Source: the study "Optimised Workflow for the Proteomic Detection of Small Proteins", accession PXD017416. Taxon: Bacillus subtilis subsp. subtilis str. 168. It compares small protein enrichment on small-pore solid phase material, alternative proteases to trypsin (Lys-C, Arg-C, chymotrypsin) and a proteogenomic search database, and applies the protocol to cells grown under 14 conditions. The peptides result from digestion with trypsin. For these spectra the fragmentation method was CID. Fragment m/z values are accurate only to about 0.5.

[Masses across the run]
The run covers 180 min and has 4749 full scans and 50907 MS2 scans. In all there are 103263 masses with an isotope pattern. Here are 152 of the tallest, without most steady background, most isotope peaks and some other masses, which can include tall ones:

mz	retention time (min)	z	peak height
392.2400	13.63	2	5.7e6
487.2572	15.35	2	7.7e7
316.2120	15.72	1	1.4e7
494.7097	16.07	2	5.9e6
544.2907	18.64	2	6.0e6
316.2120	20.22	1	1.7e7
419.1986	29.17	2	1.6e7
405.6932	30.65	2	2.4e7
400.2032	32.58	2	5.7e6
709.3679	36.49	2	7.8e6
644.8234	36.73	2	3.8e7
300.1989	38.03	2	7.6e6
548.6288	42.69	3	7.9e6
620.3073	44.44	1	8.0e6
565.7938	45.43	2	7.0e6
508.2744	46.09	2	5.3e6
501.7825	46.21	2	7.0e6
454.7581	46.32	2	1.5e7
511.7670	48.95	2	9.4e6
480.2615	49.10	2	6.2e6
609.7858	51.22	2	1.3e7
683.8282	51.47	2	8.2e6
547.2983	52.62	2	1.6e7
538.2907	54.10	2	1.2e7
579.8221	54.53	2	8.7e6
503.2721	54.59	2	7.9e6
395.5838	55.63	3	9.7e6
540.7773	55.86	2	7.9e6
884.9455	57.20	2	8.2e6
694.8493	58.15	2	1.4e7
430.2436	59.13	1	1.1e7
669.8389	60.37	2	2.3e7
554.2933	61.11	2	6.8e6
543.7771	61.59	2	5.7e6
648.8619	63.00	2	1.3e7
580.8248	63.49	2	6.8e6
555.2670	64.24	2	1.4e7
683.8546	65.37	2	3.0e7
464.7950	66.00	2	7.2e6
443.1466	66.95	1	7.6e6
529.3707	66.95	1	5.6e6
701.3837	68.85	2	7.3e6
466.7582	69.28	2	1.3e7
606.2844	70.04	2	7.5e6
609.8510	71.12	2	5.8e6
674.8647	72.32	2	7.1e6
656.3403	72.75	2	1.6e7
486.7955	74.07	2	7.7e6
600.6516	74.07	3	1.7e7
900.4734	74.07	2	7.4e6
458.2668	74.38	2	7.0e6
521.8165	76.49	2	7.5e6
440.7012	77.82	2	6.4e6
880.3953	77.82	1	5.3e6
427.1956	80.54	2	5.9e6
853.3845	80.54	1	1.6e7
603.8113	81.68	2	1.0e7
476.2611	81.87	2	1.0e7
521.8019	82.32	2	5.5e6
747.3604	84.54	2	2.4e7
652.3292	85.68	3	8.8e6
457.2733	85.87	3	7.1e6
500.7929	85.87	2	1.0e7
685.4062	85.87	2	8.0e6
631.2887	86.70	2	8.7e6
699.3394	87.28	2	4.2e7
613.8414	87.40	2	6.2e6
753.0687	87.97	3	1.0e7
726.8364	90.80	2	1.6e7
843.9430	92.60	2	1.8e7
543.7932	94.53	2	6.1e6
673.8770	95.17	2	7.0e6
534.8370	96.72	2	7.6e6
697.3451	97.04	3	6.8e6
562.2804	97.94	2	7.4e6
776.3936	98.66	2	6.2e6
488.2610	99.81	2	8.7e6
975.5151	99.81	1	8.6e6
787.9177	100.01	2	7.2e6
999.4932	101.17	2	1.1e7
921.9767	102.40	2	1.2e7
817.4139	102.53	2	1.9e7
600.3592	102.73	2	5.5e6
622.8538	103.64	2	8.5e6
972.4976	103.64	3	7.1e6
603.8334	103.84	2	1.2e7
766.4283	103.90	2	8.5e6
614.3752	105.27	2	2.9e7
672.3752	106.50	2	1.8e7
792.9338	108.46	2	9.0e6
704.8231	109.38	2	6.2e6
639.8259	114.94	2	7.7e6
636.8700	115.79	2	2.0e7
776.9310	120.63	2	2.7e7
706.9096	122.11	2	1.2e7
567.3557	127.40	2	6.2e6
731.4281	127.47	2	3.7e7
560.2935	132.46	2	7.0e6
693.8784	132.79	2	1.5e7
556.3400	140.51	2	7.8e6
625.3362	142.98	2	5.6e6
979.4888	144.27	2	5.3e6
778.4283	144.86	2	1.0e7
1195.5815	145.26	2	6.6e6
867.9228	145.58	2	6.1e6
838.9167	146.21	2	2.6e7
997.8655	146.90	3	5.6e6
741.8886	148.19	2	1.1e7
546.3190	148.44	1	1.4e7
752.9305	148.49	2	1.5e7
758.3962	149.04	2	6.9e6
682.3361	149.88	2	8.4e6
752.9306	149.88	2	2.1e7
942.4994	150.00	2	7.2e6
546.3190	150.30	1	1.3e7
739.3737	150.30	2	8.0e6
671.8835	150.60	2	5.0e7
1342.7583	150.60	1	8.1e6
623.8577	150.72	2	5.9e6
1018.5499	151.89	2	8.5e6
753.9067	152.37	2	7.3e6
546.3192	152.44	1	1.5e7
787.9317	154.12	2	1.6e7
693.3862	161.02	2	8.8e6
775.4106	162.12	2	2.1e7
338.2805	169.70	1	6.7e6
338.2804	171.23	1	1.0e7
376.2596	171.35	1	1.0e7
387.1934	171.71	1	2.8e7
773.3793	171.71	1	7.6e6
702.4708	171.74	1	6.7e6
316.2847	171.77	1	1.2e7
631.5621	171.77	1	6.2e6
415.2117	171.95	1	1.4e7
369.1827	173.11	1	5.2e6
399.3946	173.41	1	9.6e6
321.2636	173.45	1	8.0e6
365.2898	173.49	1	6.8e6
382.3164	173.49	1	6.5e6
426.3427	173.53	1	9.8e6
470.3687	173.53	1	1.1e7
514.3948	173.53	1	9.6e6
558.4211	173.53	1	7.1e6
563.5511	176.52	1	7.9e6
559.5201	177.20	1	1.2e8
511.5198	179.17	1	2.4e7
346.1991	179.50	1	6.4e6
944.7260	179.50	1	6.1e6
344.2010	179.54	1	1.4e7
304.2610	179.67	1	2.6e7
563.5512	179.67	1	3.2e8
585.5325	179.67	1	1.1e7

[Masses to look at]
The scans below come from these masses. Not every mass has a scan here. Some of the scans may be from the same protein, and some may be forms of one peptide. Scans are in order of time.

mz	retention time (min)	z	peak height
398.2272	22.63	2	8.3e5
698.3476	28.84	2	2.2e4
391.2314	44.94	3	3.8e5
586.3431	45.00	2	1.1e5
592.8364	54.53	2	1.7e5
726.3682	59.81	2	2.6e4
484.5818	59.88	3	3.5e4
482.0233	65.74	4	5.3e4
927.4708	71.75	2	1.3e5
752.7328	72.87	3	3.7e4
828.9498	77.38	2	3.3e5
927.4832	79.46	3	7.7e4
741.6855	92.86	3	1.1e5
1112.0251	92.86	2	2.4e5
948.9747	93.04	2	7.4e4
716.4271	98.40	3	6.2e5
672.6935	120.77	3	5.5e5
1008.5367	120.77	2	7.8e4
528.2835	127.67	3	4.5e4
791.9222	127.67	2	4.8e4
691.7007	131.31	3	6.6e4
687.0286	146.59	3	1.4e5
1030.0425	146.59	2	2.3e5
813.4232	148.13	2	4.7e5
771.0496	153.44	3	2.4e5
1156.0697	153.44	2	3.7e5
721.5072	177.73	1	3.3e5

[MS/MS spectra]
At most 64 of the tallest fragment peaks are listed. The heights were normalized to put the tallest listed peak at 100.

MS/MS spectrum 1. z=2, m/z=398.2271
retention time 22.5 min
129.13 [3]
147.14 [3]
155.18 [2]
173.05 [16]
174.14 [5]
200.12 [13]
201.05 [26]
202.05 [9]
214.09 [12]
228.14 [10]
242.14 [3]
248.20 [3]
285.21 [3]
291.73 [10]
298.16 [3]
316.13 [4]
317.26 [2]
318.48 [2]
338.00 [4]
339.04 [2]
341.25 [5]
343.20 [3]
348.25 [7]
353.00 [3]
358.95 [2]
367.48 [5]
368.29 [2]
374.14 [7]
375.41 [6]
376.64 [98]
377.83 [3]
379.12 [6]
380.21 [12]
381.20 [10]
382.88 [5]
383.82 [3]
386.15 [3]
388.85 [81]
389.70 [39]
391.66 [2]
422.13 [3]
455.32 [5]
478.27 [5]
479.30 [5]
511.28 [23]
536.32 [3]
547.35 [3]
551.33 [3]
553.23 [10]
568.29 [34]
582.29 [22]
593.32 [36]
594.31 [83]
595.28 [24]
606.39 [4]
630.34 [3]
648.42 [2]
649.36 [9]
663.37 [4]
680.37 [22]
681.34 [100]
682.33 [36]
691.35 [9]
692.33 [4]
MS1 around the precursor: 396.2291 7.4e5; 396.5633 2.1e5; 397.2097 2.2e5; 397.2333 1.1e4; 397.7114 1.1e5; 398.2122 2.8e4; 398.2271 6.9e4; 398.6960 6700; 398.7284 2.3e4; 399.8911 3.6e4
Peptide: (+43.01)-GLAHNIK
Match confidence: tentative
Interpreted peaks:
y1 +K: 147.14
y3 +NI: 374.14
y4 +H: 511.28
y5 +A: 582.29
y5²⁺: 291.73
b2 +(+43.01)-GL: 214.09
b3 +A: 285.21
b4 +H: 422.13
b5 +N: 536.32
b6 +I: 649.36
y1-H2O: 129.13
y2-H2O: 242.14
p-H2O²⁺: 388.85

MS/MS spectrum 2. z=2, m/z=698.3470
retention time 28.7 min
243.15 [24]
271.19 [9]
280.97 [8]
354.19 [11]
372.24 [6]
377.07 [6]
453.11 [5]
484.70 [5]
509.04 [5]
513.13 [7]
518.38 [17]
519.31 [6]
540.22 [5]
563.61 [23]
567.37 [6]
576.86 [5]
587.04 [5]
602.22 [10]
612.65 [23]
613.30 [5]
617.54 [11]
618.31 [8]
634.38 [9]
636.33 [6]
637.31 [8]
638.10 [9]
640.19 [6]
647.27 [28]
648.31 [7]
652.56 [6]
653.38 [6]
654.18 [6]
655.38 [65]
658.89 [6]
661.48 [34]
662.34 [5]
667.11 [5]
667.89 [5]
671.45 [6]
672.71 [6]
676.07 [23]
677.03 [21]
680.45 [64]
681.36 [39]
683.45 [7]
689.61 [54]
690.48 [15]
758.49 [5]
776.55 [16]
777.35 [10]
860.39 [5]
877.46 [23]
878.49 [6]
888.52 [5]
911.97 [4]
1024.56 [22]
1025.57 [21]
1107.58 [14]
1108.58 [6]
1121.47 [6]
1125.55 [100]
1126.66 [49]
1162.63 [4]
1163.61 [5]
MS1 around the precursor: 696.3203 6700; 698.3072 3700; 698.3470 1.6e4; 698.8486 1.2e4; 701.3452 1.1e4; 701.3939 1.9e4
Peptide: (+57.02)-NVTFTEEQRSK
Match confidence: good
Interpreted peaks:
y4: 518.38
y5 +E: 647.27
y6 +E: 776.55
y7 +T: 877.46
y8 +F: 1024.56
y9 +T: 1125.55
y9²⁺: 563.61
b2 +(+57.02)-NV: 271.19
b4 +TF: 519.31
b9: 1162.63
y6-H2O: 758.49
y9-H2O: 1107.58
b3-H2O: 354.19
a2: 243.15
p-H2O²⁺: 689.61
y5 M+1: 648.31
y6 M+1: 777.35
y9 M+1: 1126.66

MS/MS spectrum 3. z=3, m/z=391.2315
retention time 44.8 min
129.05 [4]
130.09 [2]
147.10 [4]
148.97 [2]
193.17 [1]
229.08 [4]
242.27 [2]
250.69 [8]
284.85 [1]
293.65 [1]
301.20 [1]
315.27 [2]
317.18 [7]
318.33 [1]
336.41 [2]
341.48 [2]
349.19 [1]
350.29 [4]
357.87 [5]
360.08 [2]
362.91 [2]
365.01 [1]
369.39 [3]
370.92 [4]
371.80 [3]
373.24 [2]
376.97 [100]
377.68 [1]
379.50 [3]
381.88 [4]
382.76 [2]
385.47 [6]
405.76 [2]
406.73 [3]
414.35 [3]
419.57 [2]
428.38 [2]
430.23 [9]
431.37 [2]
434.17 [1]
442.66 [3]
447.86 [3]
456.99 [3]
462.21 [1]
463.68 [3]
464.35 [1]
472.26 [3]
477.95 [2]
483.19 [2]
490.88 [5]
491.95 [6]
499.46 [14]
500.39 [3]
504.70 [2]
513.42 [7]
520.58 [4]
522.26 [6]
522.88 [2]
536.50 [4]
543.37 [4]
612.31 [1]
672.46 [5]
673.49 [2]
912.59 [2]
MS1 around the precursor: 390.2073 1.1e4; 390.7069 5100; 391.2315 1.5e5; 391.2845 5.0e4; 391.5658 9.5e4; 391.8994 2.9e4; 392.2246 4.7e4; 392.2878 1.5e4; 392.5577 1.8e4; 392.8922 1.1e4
Peptide: (+43.01)-GKRDELLGLK
Match confidence: good
Interpreted peaks:
y1 +K: 147.10
y3 +GL: 317.18
y4 +L: 430.23
y5 +L: 543.37
y6 +E: 672.46
y9²⁺ +KRD: 536.50
b2 +(+43.01)-GK: 229.08
b4²⁺ +RD: 250.69
b8: 912.59
b9²⁺ +L: 513.42
y1-H2O: 129.05
y4 M+1: 431.37
y6 M+1: 673.49

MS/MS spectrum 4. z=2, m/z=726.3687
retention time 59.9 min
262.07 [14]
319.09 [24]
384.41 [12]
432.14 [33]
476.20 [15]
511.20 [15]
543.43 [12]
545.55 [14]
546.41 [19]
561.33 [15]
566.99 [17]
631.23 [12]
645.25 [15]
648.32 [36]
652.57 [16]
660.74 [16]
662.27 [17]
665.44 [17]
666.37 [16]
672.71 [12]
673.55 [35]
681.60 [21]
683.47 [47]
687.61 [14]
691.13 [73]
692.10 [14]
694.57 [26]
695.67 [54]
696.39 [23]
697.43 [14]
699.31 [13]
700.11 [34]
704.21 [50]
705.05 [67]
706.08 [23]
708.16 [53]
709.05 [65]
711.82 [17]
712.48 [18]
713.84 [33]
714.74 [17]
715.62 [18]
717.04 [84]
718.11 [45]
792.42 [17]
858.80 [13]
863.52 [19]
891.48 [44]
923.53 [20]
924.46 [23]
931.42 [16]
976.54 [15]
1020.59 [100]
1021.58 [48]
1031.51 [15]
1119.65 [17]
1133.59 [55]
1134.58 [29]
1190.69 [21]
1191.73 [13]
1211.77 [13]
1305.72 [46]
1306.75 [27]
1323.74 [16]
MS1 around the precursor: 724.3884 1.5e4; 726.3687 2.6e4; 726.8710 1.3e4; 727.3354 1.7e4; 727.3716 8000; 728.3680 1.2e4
Peptide: (+57.02)-VYRMQGVEIGDK
Match confidence: good
Interpreted peaks:
y2 +DK: 262.07
y3 +G: 319.09
y4 +I: 432.14
y5 +E: 561.33
y9: 976.54
y10²⁺ +R: 566.99
y11²⁺ +Y: 648.32
b3 +(+57.02)-VYR: 476.20
b6 +MQG: 792.42
b7 +V: 891.48
b8 +E: 1020.59
b9 +I: 1133.59
b10 +G: 1190.69
b11 +D: 1305.72
y7-H2O: 699.31
b8 M+1: 1021.58
b9 M+1: 1134.58
b10 M+1: 1191.73
b11 M+1: 1306.75

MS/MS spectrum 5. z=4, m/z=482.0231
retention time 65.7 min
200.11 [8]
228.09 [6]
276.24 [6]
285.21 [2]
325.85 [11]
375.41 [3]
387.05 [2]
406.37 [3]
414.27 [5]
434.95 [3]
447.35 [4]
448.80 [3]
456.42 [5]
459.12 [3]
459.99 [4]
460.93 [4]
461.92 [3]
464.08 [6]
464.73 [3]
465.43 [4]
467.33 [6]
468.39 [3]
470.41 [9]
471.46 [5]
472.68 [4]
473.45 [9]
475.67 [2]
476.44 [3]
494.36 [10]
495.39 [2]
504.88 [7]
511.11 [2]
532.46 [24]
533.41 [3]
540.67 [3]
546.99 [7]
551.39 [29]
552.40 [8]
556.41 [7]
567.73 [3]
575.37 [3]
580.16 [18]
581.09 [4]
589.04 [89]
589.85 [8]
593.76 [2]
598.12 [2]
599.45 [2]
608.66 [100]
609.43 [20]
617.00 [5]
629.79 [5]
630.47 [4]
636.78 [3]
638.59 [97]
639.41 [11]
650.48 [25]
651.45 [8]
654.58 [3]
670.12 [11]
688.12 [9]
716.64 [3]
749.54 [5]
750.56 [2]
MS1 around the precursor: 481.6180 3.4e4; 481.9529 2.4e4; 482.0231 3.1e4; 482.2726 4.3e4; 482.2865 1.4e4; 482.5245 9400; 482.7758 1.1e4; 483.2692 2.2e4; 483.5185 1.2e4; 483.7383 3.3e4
Peptide: (+43.01)-RVDYSGRSVIVVGPHLK
Match confidence: fair
Interpreted peaks:
y4: 494.36
y5 +G: 551.39
y6 +V: 650.48
y6²⁺: 325.85
y7 +V: 749.54
b1 +(+43.01)-R: 200.11
b3 +VD: 414.27
b9²⁺: 532.46
b10²⁺ +I: 589.04
b11²⁺ +V: 638.59
b12²⁺ +V: 688.12
y4 M+1: 495.39
y5 M+1: 552.40
y6 M+1: 651.45
y7 M+1: 750.56

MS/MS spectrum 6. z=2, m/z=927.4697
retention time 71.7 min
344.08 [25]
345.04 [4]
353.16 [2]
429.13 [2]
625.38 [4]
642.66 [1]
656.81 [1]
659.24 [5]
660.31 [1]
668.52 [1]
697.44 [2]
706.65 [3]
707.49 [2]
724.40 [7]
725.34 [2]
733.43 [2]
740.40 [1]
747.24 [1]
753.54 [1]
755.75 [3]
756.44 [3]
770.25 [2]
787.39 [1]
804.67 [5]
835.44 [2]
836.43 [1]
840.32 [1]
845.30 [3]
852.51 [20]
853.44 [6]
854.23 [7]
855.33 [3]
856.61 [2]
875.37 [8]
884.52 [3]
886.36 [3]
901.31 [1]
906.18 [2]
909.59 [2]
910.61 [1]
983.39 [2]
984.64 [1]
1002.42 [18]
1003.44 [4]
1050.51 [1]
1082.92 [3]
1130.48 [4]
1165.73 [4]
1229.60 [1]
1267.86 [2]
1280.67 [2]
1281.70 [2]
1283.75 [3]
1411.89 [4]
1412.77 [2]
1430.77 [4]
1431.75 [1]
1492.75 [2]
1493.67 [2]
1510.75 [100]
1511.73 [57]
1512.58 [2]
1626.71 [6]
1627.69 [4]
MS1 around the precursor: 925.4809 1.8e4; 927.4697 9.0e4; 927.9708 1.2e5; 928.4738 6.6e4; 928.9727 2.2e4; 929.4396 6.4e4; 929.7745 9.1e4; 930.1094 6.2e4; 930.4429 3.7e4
Peptide: VKPVSNVQPTDDMVPVE
Match confidence: firm
Interpreted peaks:
y3 +PVE: 344.08
y9: 1002.42
y10 +Q: 1130.48
y13 +SNV: 1430.77
y15 +PV: 1626.71
b6: 625.38
b7 +V: 724.40
b8 +Q: 852.51
b11 +PTD: 1165.73
b12 +D: 1280.67
b13 +M: 1411.89
b14 +V: 1510.75
b14-H2O: 1492.75
b14-NH3: 1493.67
b7 M+1: 725.34
b8 M+1: 853.44
y9 M+1: 1003.44
b12 M+1: 1281.70
b13 M+1: 1412.77
y13 M+1: 1431.75
b14 M+1: 1511.73
y15 M+1: 1627.69

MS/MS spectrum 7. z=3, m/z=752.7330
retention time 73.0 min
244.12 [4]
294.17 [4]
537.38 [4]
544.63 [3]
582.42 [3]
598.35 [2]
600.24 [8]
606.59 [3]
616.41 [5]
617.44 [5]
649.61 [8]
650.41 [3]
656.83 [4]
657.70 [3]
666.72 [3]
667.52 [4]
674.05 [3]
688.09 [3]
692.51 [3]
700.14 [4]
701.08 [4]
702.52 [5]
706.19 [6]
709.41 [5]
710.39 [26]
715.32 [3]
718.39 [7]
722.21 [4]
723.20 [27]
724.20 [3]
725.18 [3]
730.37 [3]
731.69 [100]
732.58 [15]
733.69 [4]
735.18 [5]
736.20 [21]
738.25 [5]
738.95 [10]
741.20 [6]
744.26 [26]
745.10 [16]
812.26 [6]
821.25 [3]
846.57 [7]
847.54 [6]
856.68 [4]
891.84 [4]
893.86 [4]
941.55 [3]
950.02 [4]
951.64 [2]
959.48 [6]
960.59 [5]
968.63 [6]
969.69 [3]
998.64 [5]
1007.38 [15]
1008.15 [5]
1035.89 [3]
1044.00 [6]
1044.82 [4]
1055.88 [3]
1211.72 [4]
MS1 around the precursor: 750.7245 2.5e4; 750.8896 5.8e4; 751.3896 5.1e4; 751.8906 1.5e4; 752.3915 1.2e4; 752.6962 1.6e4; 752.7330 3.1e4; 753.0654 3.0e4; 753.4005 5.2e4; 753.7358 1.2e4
Peptide: (+43.01)-VAEGDKITRGQVLTEGSIDPK
Match confidence: tentative
Also possible: VAEGDK(+43.01)ITRGQVLTEGSIDPK (speculative)
Interpreted peaks (best match):
y2 +PK: 244.12
y6: 616.41
y9 +LTE: 959.48
b19²⁺: 1007.38
y6-H2O: 598.35

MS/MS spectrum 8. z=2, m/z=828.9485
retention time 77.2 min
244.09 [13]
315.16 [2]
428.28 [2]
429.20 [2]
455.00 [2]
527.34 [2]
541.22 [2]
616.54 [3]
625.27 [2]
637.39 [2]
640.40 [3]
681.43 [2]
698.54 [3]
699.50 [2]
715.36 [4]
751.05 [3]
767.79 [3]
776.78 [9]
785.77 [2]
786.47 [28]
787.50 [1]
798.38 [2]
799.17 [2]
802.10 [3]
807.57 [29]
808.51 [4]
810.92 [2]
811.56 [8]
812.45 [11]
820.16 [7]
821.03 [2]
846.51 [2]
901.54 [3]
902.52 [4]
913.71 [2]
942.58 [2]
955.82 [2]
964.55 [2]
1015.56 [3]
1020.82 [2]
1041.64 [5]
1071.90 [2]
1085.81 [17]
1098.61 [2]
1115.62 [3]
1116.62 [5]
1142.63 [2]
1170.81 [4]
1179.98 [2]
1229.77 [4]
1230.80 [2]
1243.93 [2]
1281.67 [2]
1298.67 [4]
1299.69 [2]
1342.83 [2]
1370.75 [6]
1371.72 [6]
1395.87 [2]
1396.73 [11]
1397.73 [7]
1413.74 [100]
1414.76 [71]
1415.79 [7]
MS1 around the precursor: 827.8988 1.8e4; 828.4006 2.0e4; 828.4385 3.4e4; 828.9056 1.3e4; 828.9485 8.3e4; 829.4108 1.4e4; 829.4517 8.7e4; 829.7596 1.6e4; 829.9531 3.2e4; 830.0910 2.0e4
Peptide: (+43.01)-ITRGQVLTEGSIDPK
Match confidence: fair
Interpreted peaks:
y2 +PK: 244.09
y6: 616.54
y14²⁺: 751.05
b6: 698.54
b7 +L: 811.56
b10 +TEG: 1098.61
b12 +SI: 1298.67
b13 +D: 1413.74
b13-NH3: 1396.73
p-H2O²⁺: 820.16
b12 M+1: 1299.69
b13-NH3 M+1: 1397.73
b13 M+1: 1414.76

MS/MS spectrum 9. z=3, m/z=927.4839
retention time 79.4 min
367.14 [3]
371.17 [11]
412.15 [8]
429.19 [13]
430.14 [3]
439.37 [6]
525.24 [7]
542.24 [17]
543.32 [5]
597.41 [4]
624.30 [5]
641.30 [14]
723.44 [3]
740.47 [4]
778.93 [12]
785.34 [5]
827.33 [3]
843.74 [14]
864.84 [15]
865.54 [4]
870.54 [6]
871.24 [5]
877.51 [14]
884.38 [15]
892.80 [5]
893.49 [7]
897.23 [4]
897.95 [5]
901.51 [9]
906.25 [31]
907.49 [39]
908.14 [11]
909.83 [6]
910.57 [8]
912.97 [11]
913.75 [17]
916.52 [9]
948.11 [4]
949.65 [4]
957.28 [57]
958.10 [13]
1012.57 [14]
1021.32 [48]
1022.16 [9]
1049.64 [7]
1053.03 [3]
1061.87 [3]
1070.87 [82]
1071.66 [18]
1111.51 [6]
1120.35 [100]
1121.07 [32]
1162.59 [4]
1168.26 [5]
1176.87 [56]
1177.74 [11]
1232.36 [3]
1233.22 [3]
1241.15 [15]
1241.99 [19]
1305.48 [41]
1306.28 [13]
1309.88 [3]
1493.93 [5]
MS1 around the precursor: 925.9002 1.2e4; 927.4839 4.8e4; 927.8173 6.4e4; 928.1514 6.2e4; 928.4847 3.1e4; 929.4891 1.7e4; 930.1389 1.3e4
Peptide: (+43.01)-QQEIVVQGAVETRSYTAPYNSRLK
Match confidence: good
Interpreted peaks:
y7: 877.51
y7²⁺: 439.37
y9 +TA: 1049.64
y13²⁺: 778.93
y14²⁺ +E: 843.74
y17²⁺ +GAV: 957.28
y18²⁺ +Q: 1021.32
y19²⁺ +V: 1070.87
y20²⁺ +V: 1120.35
y21²⁺ +I: 1176.87
y22²⁺ +E: 1241.15
y23²⁺ +Q: 1305.48
b3 +(+43.01)-QQE: 429.19
b4 +I: 542.24
b5 +V: 641.30
b6 +V: 740.47
y17-H2O²⁺: 948.11
b3-NH3: 412.15
b5-NH3: 624.30
b6-NH3: 723.44
b8-H2O: 907.49
b16-H2O²⁺: 908.14
b3 M+1: 430.14
b4 M+1: 543.32

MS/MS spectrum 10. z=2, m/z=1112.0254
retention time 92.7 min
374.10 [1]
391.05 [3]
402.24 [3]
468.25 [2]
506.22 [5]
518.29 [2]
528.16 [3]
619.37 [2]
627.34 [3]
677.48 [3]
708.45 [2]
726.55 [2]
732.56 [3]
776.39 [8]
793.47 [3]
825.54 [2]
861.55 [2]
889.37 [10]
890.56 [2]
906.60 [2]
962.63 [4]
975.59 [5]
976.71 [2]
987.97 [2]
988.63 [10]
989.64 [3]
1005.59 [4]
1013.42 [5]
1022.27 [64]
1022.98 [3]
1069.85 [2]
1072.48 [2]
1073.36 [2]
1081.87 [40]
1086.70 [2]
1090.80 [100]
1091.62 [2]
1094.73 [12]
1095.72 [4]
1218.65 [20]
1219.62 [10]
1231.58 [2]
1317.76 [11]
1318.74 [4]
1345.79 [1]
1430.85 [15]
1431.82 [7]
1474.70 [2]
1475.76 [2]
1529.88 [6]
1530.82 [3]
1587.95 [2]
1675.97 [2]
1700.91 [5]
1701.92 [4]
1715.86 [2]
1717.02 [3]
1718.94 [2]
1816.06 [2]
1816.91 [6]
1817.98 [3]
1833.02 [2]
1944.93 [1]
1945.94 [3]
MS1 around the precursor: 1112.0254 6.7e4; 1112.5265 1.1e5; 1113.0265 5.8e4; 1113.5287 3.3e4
Peptide: (+43.01)-HPETGEVLVNENELIDEDK
Match confidence: good
Interpreted peaks:
y4: 506.22
y5 +I: 619.37
y6 +L: 732.56
y7 +E: 861.55
y8 +N: 975.59
y10 +NE: 1218.65
y11 +V: 1317.76
y12 +L: 1430.85
y13 +V: 1529.88
y15 +GE: 1715.86
y16 +T: 1816.91
y17 +E: 1945.94
y18²⁺ +P: 1022.27
b7: 793.47
b8 +L: 906.60
b9 +V: 1005.59
b16: 1833.02
b7-NH3: 776.39
b9-NH3: 988.63
b13-NH3: 1474.70
b15-NH3: 1700.91
y8 M+1: 976.71
b9-NH3 M+1: 989.64
y10 M+1: 1219.62
y11 M+1: 1318.74
y12 M+1: 1431.82
b13-NH3 M+1: 1475.76
y13 M+1: 1530.82
b15-NH3 M+1: 1701.92
y16 M+1: 1817.98

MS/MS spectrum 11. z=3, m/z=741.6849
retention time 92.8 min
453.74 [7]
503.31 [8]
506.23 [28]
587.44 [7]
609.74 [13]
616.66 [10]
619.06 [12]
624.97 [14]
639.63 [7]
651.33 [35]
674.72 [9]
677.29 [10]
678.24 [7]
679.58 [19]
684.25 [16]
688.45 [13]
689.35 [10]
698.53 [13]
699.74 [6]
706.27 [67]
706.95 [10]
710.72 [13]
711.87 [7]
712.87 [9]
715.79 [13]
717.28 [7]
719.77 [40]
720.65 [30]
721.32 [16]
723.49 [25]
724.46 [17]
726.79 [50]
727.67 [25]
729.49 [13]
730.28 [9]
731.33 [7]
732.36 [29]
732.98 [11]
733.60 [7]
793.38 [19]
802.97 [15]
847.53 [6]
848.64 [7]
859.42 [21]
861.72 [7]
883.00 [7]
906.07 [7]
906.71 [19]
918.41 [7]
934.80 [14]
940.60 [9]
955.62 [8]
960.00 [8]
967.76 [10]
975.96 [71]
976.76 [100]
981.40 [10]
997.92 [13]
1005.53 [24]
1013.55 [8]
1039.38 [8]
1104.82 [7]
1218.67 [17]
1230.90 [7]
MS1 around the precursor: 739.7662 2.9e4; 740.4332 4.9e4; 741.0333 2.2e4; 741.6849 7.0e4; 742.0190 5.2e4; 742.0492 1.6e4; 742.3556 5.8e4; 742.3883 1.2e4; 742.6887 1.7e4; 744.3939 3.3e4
The same neutral mass as scan 10, in a different charge state and at about the same time. The peaks in common include scan 10's b7, b9, y4, y6 and y10.
Peptide: (+43.01)-HPETGEVLVNENELIDEDK
Match confidence: fair
Interpreted peaks:
y4: 506.23
y6 +LI: 732.36
y10: 1218.67
y10²⁺: 609.74
y12²⁺ +LV: 715.79
b7: 793.38
b8²⁺ +L: 453.74
b9 +V: 1005.53
b9²⁺: 503.31
b11²⁺ +NE: 624.97
b14²⁺ +NEL: 802.97
b15²⁺ +I: 859.42
b17²⁺ +DE: 981.40
b18²⁺ +D: 1039.38

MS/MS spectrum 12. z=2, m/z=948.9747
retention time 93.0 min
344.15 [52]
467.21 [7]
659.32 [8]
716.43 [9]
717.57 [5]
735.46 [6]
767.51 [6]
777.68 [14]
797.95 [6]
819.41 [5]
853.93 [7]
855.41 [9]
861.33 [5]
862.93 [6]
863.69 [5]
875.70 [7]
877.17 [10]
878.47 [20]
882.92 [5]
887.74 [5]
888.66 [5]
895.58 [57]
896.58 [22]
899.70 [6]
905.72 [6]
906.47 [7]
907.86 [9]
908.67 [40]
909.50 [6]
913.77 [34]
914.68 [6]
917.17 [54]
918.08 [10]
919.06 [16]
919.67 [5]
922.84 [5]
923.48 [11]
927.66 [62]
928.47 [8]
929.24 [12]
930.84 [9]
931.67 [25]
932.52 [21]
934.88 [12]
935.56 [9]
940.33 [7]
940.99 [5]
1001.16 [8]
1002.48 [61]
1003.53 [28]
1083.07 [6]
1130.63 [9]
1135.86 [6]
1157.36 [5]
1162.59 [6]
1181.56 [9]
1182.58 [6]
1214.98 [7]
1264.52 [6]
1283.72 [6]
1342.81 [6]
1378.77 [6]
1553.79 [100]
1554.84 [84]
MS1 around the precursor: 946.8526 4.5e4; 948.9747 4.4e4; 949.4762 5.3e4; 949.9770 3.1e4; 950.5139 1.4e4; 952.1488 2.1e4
Peptide: (+43.01)-VKPVSNVQPTDDMVPVE
Match confidence: speculative
Interpreted peaks:
y3 +PVE: 344.15
y9: 1002.48
y10 +Q: 1130.63
b4: 467.21
b7 +SNV: 767.51
b8 +Q: 895.58
b14: 1553.79
b14²⁺: 777.68
b8-NH3: 878.47
b8 M+1: 896.58
y9 M+1: 1003.53
b14 M+1: 1554.84

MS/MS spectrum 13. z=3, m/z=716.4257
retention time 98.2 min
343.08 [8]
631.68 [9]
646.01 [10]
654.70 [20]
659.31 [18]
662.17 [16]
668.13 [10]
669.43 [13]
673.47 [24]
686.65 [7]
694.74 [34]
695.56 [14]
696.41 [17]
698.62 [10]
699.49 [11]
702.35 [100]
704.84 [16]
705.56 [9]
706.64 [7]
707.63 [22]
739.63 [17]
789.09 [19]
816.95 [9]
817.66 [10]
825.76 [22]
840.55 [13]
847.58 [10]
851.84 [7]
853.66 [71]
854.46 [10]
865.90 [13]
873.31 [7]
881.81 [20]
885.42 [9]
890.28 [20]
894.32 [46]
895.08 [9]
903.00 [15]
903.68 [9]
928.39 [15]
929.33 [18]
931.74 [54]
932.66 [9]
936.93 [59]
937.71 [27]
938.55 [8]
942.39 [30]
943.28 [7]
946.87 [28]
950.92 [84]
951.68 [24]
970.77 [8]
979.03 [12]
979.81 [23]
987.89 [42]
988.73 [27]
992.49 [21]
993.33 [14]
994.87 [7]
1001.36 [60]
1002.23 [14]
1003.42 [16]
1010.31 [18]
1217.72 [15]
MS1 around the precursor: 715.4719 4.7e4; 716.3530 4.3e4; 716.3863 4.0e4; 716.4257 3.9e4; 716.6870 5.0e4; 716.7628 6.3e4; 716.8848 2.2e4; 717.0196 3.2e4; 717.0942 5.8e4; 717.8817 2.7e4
Peptide: (+43.01)-VLLEGNRPATGRPVLLGITK
Match confidence: good
Interpreted peaks:
y8: 840.55
y13²⁺: 662.17
y16²⁺ +GNR: 825.76
y17²⁺ +E: 890.28
y18²⁺ +L: 946.87
y18³⁺: 631.68
y19²⁺ +L: 1003.42
b6: 669.43
b12²⁺: 654.70
b16²⁺: 865.90
b17²⁺ +G: 894.32
b18²⁺ +I: 950.92
b19²⁺ +T: 1001.36

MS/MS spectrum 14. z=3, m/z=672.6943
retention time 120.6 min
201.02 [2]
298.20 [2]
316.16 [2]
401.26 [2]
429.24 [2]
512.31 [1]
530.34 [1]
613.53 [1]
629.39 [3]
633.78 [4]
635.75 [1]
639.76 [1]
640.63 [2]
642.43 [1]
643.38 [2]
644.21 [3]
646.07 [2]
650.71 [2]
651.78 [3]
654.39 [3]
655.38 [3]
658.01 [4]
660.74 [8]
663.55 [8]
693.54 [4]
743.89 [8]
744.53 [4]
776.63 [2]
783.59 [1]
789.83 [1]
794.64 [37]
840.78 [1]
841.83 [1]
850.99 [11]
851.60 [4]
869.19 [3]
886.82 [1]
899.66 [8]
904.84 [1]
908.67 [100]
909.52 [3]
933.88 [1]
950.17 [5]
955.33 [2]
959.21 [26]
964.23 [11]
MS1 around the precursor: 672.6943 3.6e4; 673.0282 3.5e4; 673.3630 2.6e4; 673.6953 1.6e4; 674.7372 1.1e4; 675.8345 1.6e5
Peptide: VTDLTTVQEYLLHEVQK
Match confidence: firm
Interpreted peaks:
y11²⁺: 693.54
y12²⁺ +T: 743.89
y13²⁺ +T: 794.64
y14²⁺ +L: 850.99
y15²⁺ +D: 908.67
y16²⁺ +T: 959.21
b3 +VTD: 316.16
b4 +L: 429.24
y15-H2O²⁺: 899.66
y16-H2O²⁺: 950.17

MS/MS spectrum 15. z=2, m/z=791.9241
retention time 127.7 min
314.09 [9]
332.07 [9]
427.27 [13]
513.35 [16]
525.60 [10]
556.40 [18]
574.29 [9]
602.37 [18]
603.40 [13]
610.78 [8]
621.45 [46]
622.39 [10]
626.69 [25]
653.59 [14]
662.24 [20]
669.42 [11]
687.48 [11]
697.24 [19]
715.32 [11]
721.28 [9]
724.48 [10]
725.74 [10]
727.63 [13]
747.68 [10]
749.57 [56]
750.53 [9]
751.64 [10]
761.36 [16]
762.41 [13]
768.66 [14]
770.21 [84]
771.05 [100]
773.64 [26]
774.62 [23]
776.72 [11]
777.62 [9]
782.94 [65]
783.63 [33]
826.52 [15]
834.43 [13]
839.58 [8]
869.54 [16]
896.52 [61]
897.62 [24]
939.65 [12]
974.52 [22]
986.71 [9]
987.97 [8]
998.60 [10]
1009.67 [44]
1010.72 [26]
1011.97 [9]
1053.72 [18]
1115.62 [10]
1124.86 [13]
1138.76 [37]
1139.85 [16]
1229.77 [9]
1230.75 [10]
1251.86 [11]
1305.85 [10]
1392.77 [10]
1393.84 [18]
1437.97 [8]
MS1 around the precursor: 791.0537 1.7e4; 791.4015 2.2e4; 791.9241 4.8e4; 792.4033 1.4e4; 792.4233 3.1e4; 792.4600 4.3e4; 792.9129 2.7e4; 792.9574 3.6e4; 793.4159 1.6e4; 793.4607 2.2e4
Peptide: EMALELFKPFVMK
Match confidence: firm
Interpreted peaks:
y5: 621.45
y6 +K: 749.57
y7 +F: 896.52
y8 +L: 1009.67
y9 +E: 1138.76
y10 +L: 1251.86
y10²⁺: 626.69
y11²⁺ +A: 662.24
y12²⁺ +M: 727.63
b3 +EMA: 332.07
b5 +LE: 574.29
b6 +L: 687.48
b7 +F: 834.43
b4-H2O: 427.27
b5-H2O: 556.40
b6-H2O: 669.42
b11 or y11-NH3: 1305.85
p-H2O²⁺: 782.94
y5 M+1: 622.39
y6 M+1: 750.53
y7 M+1: 897.62
y8 M+1: 1010.72
y9 M+1: 1139.85

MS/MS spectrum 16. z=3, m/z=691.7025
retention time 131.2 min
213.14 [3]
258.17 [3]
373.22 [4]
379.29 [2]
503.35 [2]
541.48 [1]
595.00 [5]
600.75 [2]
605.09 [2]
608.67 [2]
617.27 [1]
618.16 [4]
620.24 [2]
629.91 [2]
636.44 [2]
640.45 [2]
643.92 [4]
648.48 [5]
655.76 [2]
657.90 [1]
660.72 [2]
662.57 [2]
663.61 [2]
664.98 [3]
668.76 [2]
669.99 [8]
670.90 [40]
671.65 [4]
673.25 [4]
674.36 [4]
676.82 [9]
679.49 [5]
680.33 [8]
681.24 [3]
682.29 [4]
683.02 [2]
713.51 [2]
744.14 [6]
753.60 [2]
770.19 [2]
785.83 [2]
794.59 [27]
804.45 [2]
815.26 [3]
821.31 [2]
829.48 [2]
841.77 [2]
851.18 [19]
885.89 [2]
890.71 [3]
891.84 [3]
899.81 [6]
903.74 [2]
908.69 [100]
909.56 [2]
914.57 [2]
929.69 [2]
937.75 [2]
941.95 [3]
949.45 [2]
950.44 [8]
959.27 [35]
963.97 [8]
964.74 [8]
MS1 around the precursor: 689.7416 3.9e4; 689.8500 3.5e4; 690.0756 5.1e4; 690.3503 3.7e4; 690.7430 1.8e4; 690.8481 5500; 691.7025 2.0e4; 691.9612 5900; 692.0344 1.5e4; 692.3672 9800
Against scan 14, this peptide measures about 57.02 Da heavier. The peaks in common include that scan's y12²⁺, y13²⁺, y14²⁺, y15²⁺ and y16²⁺. Shifted by that mass: scan 14's b3 to 373.22.
Peptide: (+57.02)-VTDLTTVQEYLLHEVQK
Match confidence: fair
Interpreted peaks:
y5: 640.45
y6 +L: 753.60
y10²⁺: 643.92
y12²⁺ +TV: 744.14
y13²⁺ +T: 794.59
y14²⁺ +L: 851.18
y15²⁺ +D: 908.69
y16²⁺ +T: 959.27
b3 +(+57.02)-VTD: 373.22
b16²⁺: 963.97

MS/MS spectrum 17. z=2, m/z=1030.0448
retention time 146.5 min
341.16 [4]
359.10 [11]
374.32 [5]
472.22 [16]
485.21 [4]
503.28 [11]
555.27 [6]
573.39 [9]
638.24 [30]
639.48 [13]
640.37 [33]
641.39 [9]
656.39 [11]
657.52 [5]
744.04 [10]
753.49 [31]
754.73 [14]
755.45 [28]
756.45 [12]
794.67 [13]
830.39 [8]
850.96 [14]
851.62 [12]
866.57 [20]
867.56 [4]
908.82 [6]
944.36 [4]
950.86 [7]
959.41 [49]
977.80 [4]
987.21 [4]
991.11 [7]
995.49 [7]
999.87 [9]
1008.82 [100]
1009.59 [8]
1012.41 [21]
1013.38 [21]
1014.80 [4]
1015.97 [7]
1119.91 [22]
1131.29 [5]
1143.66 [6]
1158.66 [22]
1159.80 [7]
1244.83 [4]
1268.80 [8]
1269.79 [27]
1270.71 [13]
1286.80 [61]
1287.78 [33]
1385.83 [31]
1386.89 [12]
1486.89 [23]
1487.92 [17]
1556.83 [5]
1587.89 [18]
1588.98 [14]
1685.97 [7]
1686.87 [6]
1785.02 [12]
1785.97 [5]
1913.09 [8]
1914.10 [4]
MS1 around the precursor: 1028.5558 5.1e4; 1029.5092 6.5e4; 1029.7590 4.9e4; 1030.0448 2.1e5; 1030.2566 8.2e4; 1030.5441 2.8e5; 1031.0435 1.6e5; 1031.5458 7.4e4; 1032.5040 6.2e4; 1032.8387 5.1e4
Against scan 14, this peptide measures about 43.01 Da heavier. The peaks in common include scan 14's y12²⁺, y13²⁺, y14²⁺, y15²⁺ and y16²⁺. Shifted by that mass: scan 14's b3 to 359.10, b4 to 472.22.
Peptide: (+43.01)-VTDLTTVQEYLLHEVQK
Match confidence: good
Interpreted peaks:
y3 +VQK: 374.32
y4 +E: 503.28
y5 +H: 640.37
y6 +L: 753.49
y7 +L: 866.57
y9 +EY: 1158.66
y10 +Q: 1286.80
y11 +V: 1385.83
y12 +T: 1486.89
y12²⁺: 744.04
y13 +T: 1587.89
y13²⁺: 794.67
y14²⁺ +L: 850.96
y15²⁺ +D: 908.82
y16²⁺ +T: 959.41
b3 +(+43.01)-VTD: 359.10
b4 +L: 472.22
b5 +T: 573.39
b13: 1556.83
b14 +E: 1685.97
b15 +V: 1785.02
b16 +Q: 1913.09
y4-H2O: 485.21
y10-H2O: 1268.80
y10-NH3: 1269.79
b3-H2O: 341.16
b5-H2O: 555.27
b6-H2O: 656.39
b7-H2O: 755.45
y5 M+1: 641.39
b6-H2O M+1: 657.52
b7-H2O M+1: 756.45
y7 M+1: 867.56
y9 M+1: 1159.80
y10-NH3 M+1: 1270.71
y10 M+1: 1287.78
y11 M+1: 1386.89
y12 M+1: 1487.92
y13 M+1: 1588.98
b14 M+1: 1686.87
b15 M+1: 1785.97
b16 M+1: 1914.10

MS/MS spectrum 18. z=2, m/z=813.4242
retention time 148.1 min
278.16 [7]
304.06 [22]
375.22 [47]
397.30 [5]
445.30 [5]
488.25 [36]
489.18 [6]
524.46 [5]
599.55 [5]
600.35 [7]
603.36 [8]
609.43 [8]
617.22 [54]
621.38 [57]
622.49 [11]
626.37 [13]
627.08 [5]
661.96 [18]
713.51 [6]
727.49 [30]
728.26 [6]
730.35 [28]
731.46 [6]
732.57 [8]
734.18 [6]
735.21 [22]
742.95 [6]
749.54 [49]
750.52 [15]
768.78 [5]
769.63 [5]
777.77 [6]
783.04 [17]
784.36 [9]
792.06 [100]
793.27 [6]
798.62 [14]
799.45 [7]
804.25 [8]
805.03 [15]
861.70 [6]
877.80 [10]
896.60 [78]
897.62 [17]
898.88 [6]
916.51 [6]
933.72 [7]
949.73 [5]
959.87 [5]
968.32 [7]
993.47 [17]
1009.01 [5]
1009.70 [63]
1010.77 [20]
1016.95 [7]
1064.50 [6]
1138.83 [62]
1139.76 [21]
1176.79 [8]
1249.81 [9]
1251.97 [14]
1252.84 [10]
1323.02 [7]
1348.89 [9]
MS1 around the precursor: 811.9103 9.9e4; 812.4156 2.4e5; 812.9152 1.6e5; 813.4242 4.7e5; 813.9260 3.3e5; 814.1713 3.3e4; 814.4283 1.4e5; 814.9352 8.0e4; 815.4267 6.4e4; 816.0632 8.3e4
Relative to scan 15, the neutral mass is about 43.00 Da heavier. Shared peaks include that scan's y6, y7, y8, y9, y10, y10²⁺, y11²⁺ and y12²⁺. Moved by the same mass: that scan's b3 to 375.22, b5 to 617.22, b6 to 730.35.
Peptide: (+43.01)-EMALELFKPFVMK
Match confidence: good
Interpreted peaks:
y2 +MK: 278.16
y4 +FV: 524.46
y5 +P: 621.38
y6 +K: 749.54
y7 +F: 896.60
y8 +L: 1009.70
y9 +E: 1138.83
y10 +L: 1251.97
y10²⁺: 626.37
y11²⁺ +A: 661.96
y12²⁺ +M: 727.49
b2 +(+43.01)-EM: 304.06
b3 +A: 375.22
b4 +L: 488.25
b5 +E: 617.22
b6 +L: 730.35
b10: 1249.81
b11 +V: 1348.89
y5-H2O: 603.36
y6-NH3: 732.57
b5-NH3: 600.35
p-H2O²⁺: 804.25
b4 M+1: 489.18
y5 M+1: 622.49
y6 M+1: 750.52
y7 M+1: 897.62
y8 M+1: 1010.77
y9 M+1: 1139.76
y10 M+1: 1252.84

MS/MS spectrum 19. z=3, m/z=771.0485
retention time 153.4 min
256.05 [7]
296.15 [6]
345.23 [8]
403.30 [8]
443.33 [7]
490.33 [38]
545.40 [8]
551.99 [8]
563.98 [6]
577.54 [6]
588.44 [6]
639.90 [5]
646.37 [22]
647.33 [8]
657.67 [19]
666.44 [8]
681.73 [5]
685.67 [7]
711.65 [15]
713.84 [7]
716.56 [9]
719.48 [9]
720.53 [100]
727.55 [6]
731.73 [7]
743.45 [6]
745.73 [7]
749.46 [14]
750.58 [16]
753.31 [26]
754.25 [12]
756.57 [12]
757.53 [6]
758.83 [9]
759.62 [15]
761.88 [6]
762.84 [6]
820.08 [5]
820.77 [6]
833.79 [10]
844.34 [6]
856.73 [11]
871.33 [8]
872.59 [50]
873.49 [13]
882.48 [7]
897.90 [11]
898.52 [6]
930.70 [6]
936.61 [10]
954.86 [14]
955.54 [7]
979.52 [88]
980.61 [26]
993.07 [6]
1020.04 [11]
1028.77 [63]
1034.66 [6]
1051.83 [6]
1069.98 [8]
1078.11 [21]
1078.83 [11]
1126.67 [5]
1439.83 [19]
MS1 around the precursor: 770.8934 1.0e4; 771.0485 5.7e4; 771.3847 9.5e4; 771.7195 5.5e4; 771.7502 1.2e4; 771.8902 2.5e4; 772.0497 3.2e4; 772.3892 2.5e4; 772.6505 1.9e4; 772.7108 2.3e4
Peptide: (+43.01)-LVFNEILPESFPYMNEPTK
Match confidence: good
Interpreted peaks:
y3 +PTK: 345.23
y5 +NE: 588.44
y6 +M: 719.48
y7 +Y: 882.48
y8 +P: 979.52
y8²⁺: 490.33
y9 +F: 1126.67
y9²⁺: 563.98
y12 +PES: 1439.83
y12²⁺: 720.53
y14²⁺ +IL: 833.79
y15²⁺ +E: 897.90
y16²⁺ +N: 954.86
y17²⁺ +F: 1028.77
y18²⁺ +V: 1078.11
b3 +(+43.01)-LVF: 403.30
b5 +NE: 646.37
b6 +I: 759.62
b7 +L: 872.59
y12-H2O²⁺: 711.65
b5 M+1: 647.33
b7 M+1: 873.49
y8 M+1: 980.61

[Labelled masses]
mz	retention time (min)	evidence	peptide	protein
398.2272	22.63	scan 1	(+43.01)-GLAHNIK (uncertain)	rpoC, if the peptide is right
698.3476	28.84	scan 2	(+57.02)-NVTFTEEQRSK	rpoC
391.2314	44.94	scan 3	(+43.01)-GKRDELLGLK	rpoC
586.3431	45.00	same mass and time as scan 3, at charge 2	(+43.01)-GKRDELLGLK	rpoC
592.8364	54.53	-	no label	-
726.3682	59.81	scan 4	(+57.02)-VYRMQGVEIGDK	rpoC
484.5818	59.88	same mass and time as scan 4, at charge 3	(+57.02)-VYRMQGVEIGDK	rpoC
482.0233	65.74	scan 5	(+43.01)-RVDYSGRSVIVVGPHLK (uncertain)	rpoC, if the peptide is right
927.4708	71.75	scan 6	VKPVSNVQPTDDMVPVE	rpoC
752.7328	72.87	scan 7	(+43.01)-VAEGDKITRGQVLTEGSIDPK (uncertain)	rpoC, if the peptide is right
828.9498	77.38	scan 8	(+43.01)-ITRGQVLTEGSIDPK (uncertain)	rpoC, if the peptide is right
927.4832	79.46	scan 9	(+43.01)-QQEIVVQGAVETRSYTAPYNSRLK	rpoC
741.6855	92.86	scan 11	(+43.01)-HPETGEVLVNENELIDEDK (uncertain)	rpoC, if the peptide is right
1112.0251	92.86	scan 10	(+43.01)-HPETGEVLVNENELIDEDK	rpoC
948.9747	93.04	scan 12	(+43.01)-VKPVSNVQPTDDMVPVE (only a guess)	rpoC, if the peptide is right
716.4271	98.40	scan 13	(+43.01)-VLLEGNRPATGRPVLLGITK	rpoC
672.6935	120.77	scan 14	VTDLTTVQEYLLHEVQK	rpoC
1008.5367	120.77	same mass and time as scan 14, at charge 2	VTDLTTVQEYLLHEVQK	rpoC
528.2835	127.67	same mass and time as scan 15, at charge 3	EMALELFKPFVMK	rpoC
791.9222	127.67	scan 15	EMALELFKPFVMK	rpoC
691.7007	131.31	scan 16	(+57.02)-VTDLTTVQEYLLHEVQK (uncertain)	rpoC, if the peptide is right
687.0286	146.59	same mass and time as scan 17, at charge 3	(+43.01)-VTDLTTVQEYLLHEVQK	rpoC
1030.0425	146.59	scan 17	(+43.01)-VTDLTTVQEYLLHEVQK	rpoC
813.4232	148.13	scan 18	(+43.01)-EMALELFKPFVMK	rpoC
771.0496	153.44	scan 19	(+43.01)-LVFNEILPESFPYMNEPTK	rpoC
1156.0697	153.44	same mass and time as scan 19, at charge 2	(+43.01)-LVFNEILPESFPYMNEPTK	rpoC
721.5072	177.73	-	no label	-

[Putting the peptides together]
- Scans 2, 3, 4, 6, 9, 10, 13, 14, 15, 17, 18 and 19: 10 peptides of DNA-directed RNA polymerase subunit beta' (rpoC, P37871). These scans cover residues 360-372, 546-556, 565-583, 854-872, 988-1011, 1037-1065, 1106-1125, 1153-1162 and 1183-1199 of its 1199 residues. Scans 1, 5, 7, 8, 11, 12 and 16 may belong here too.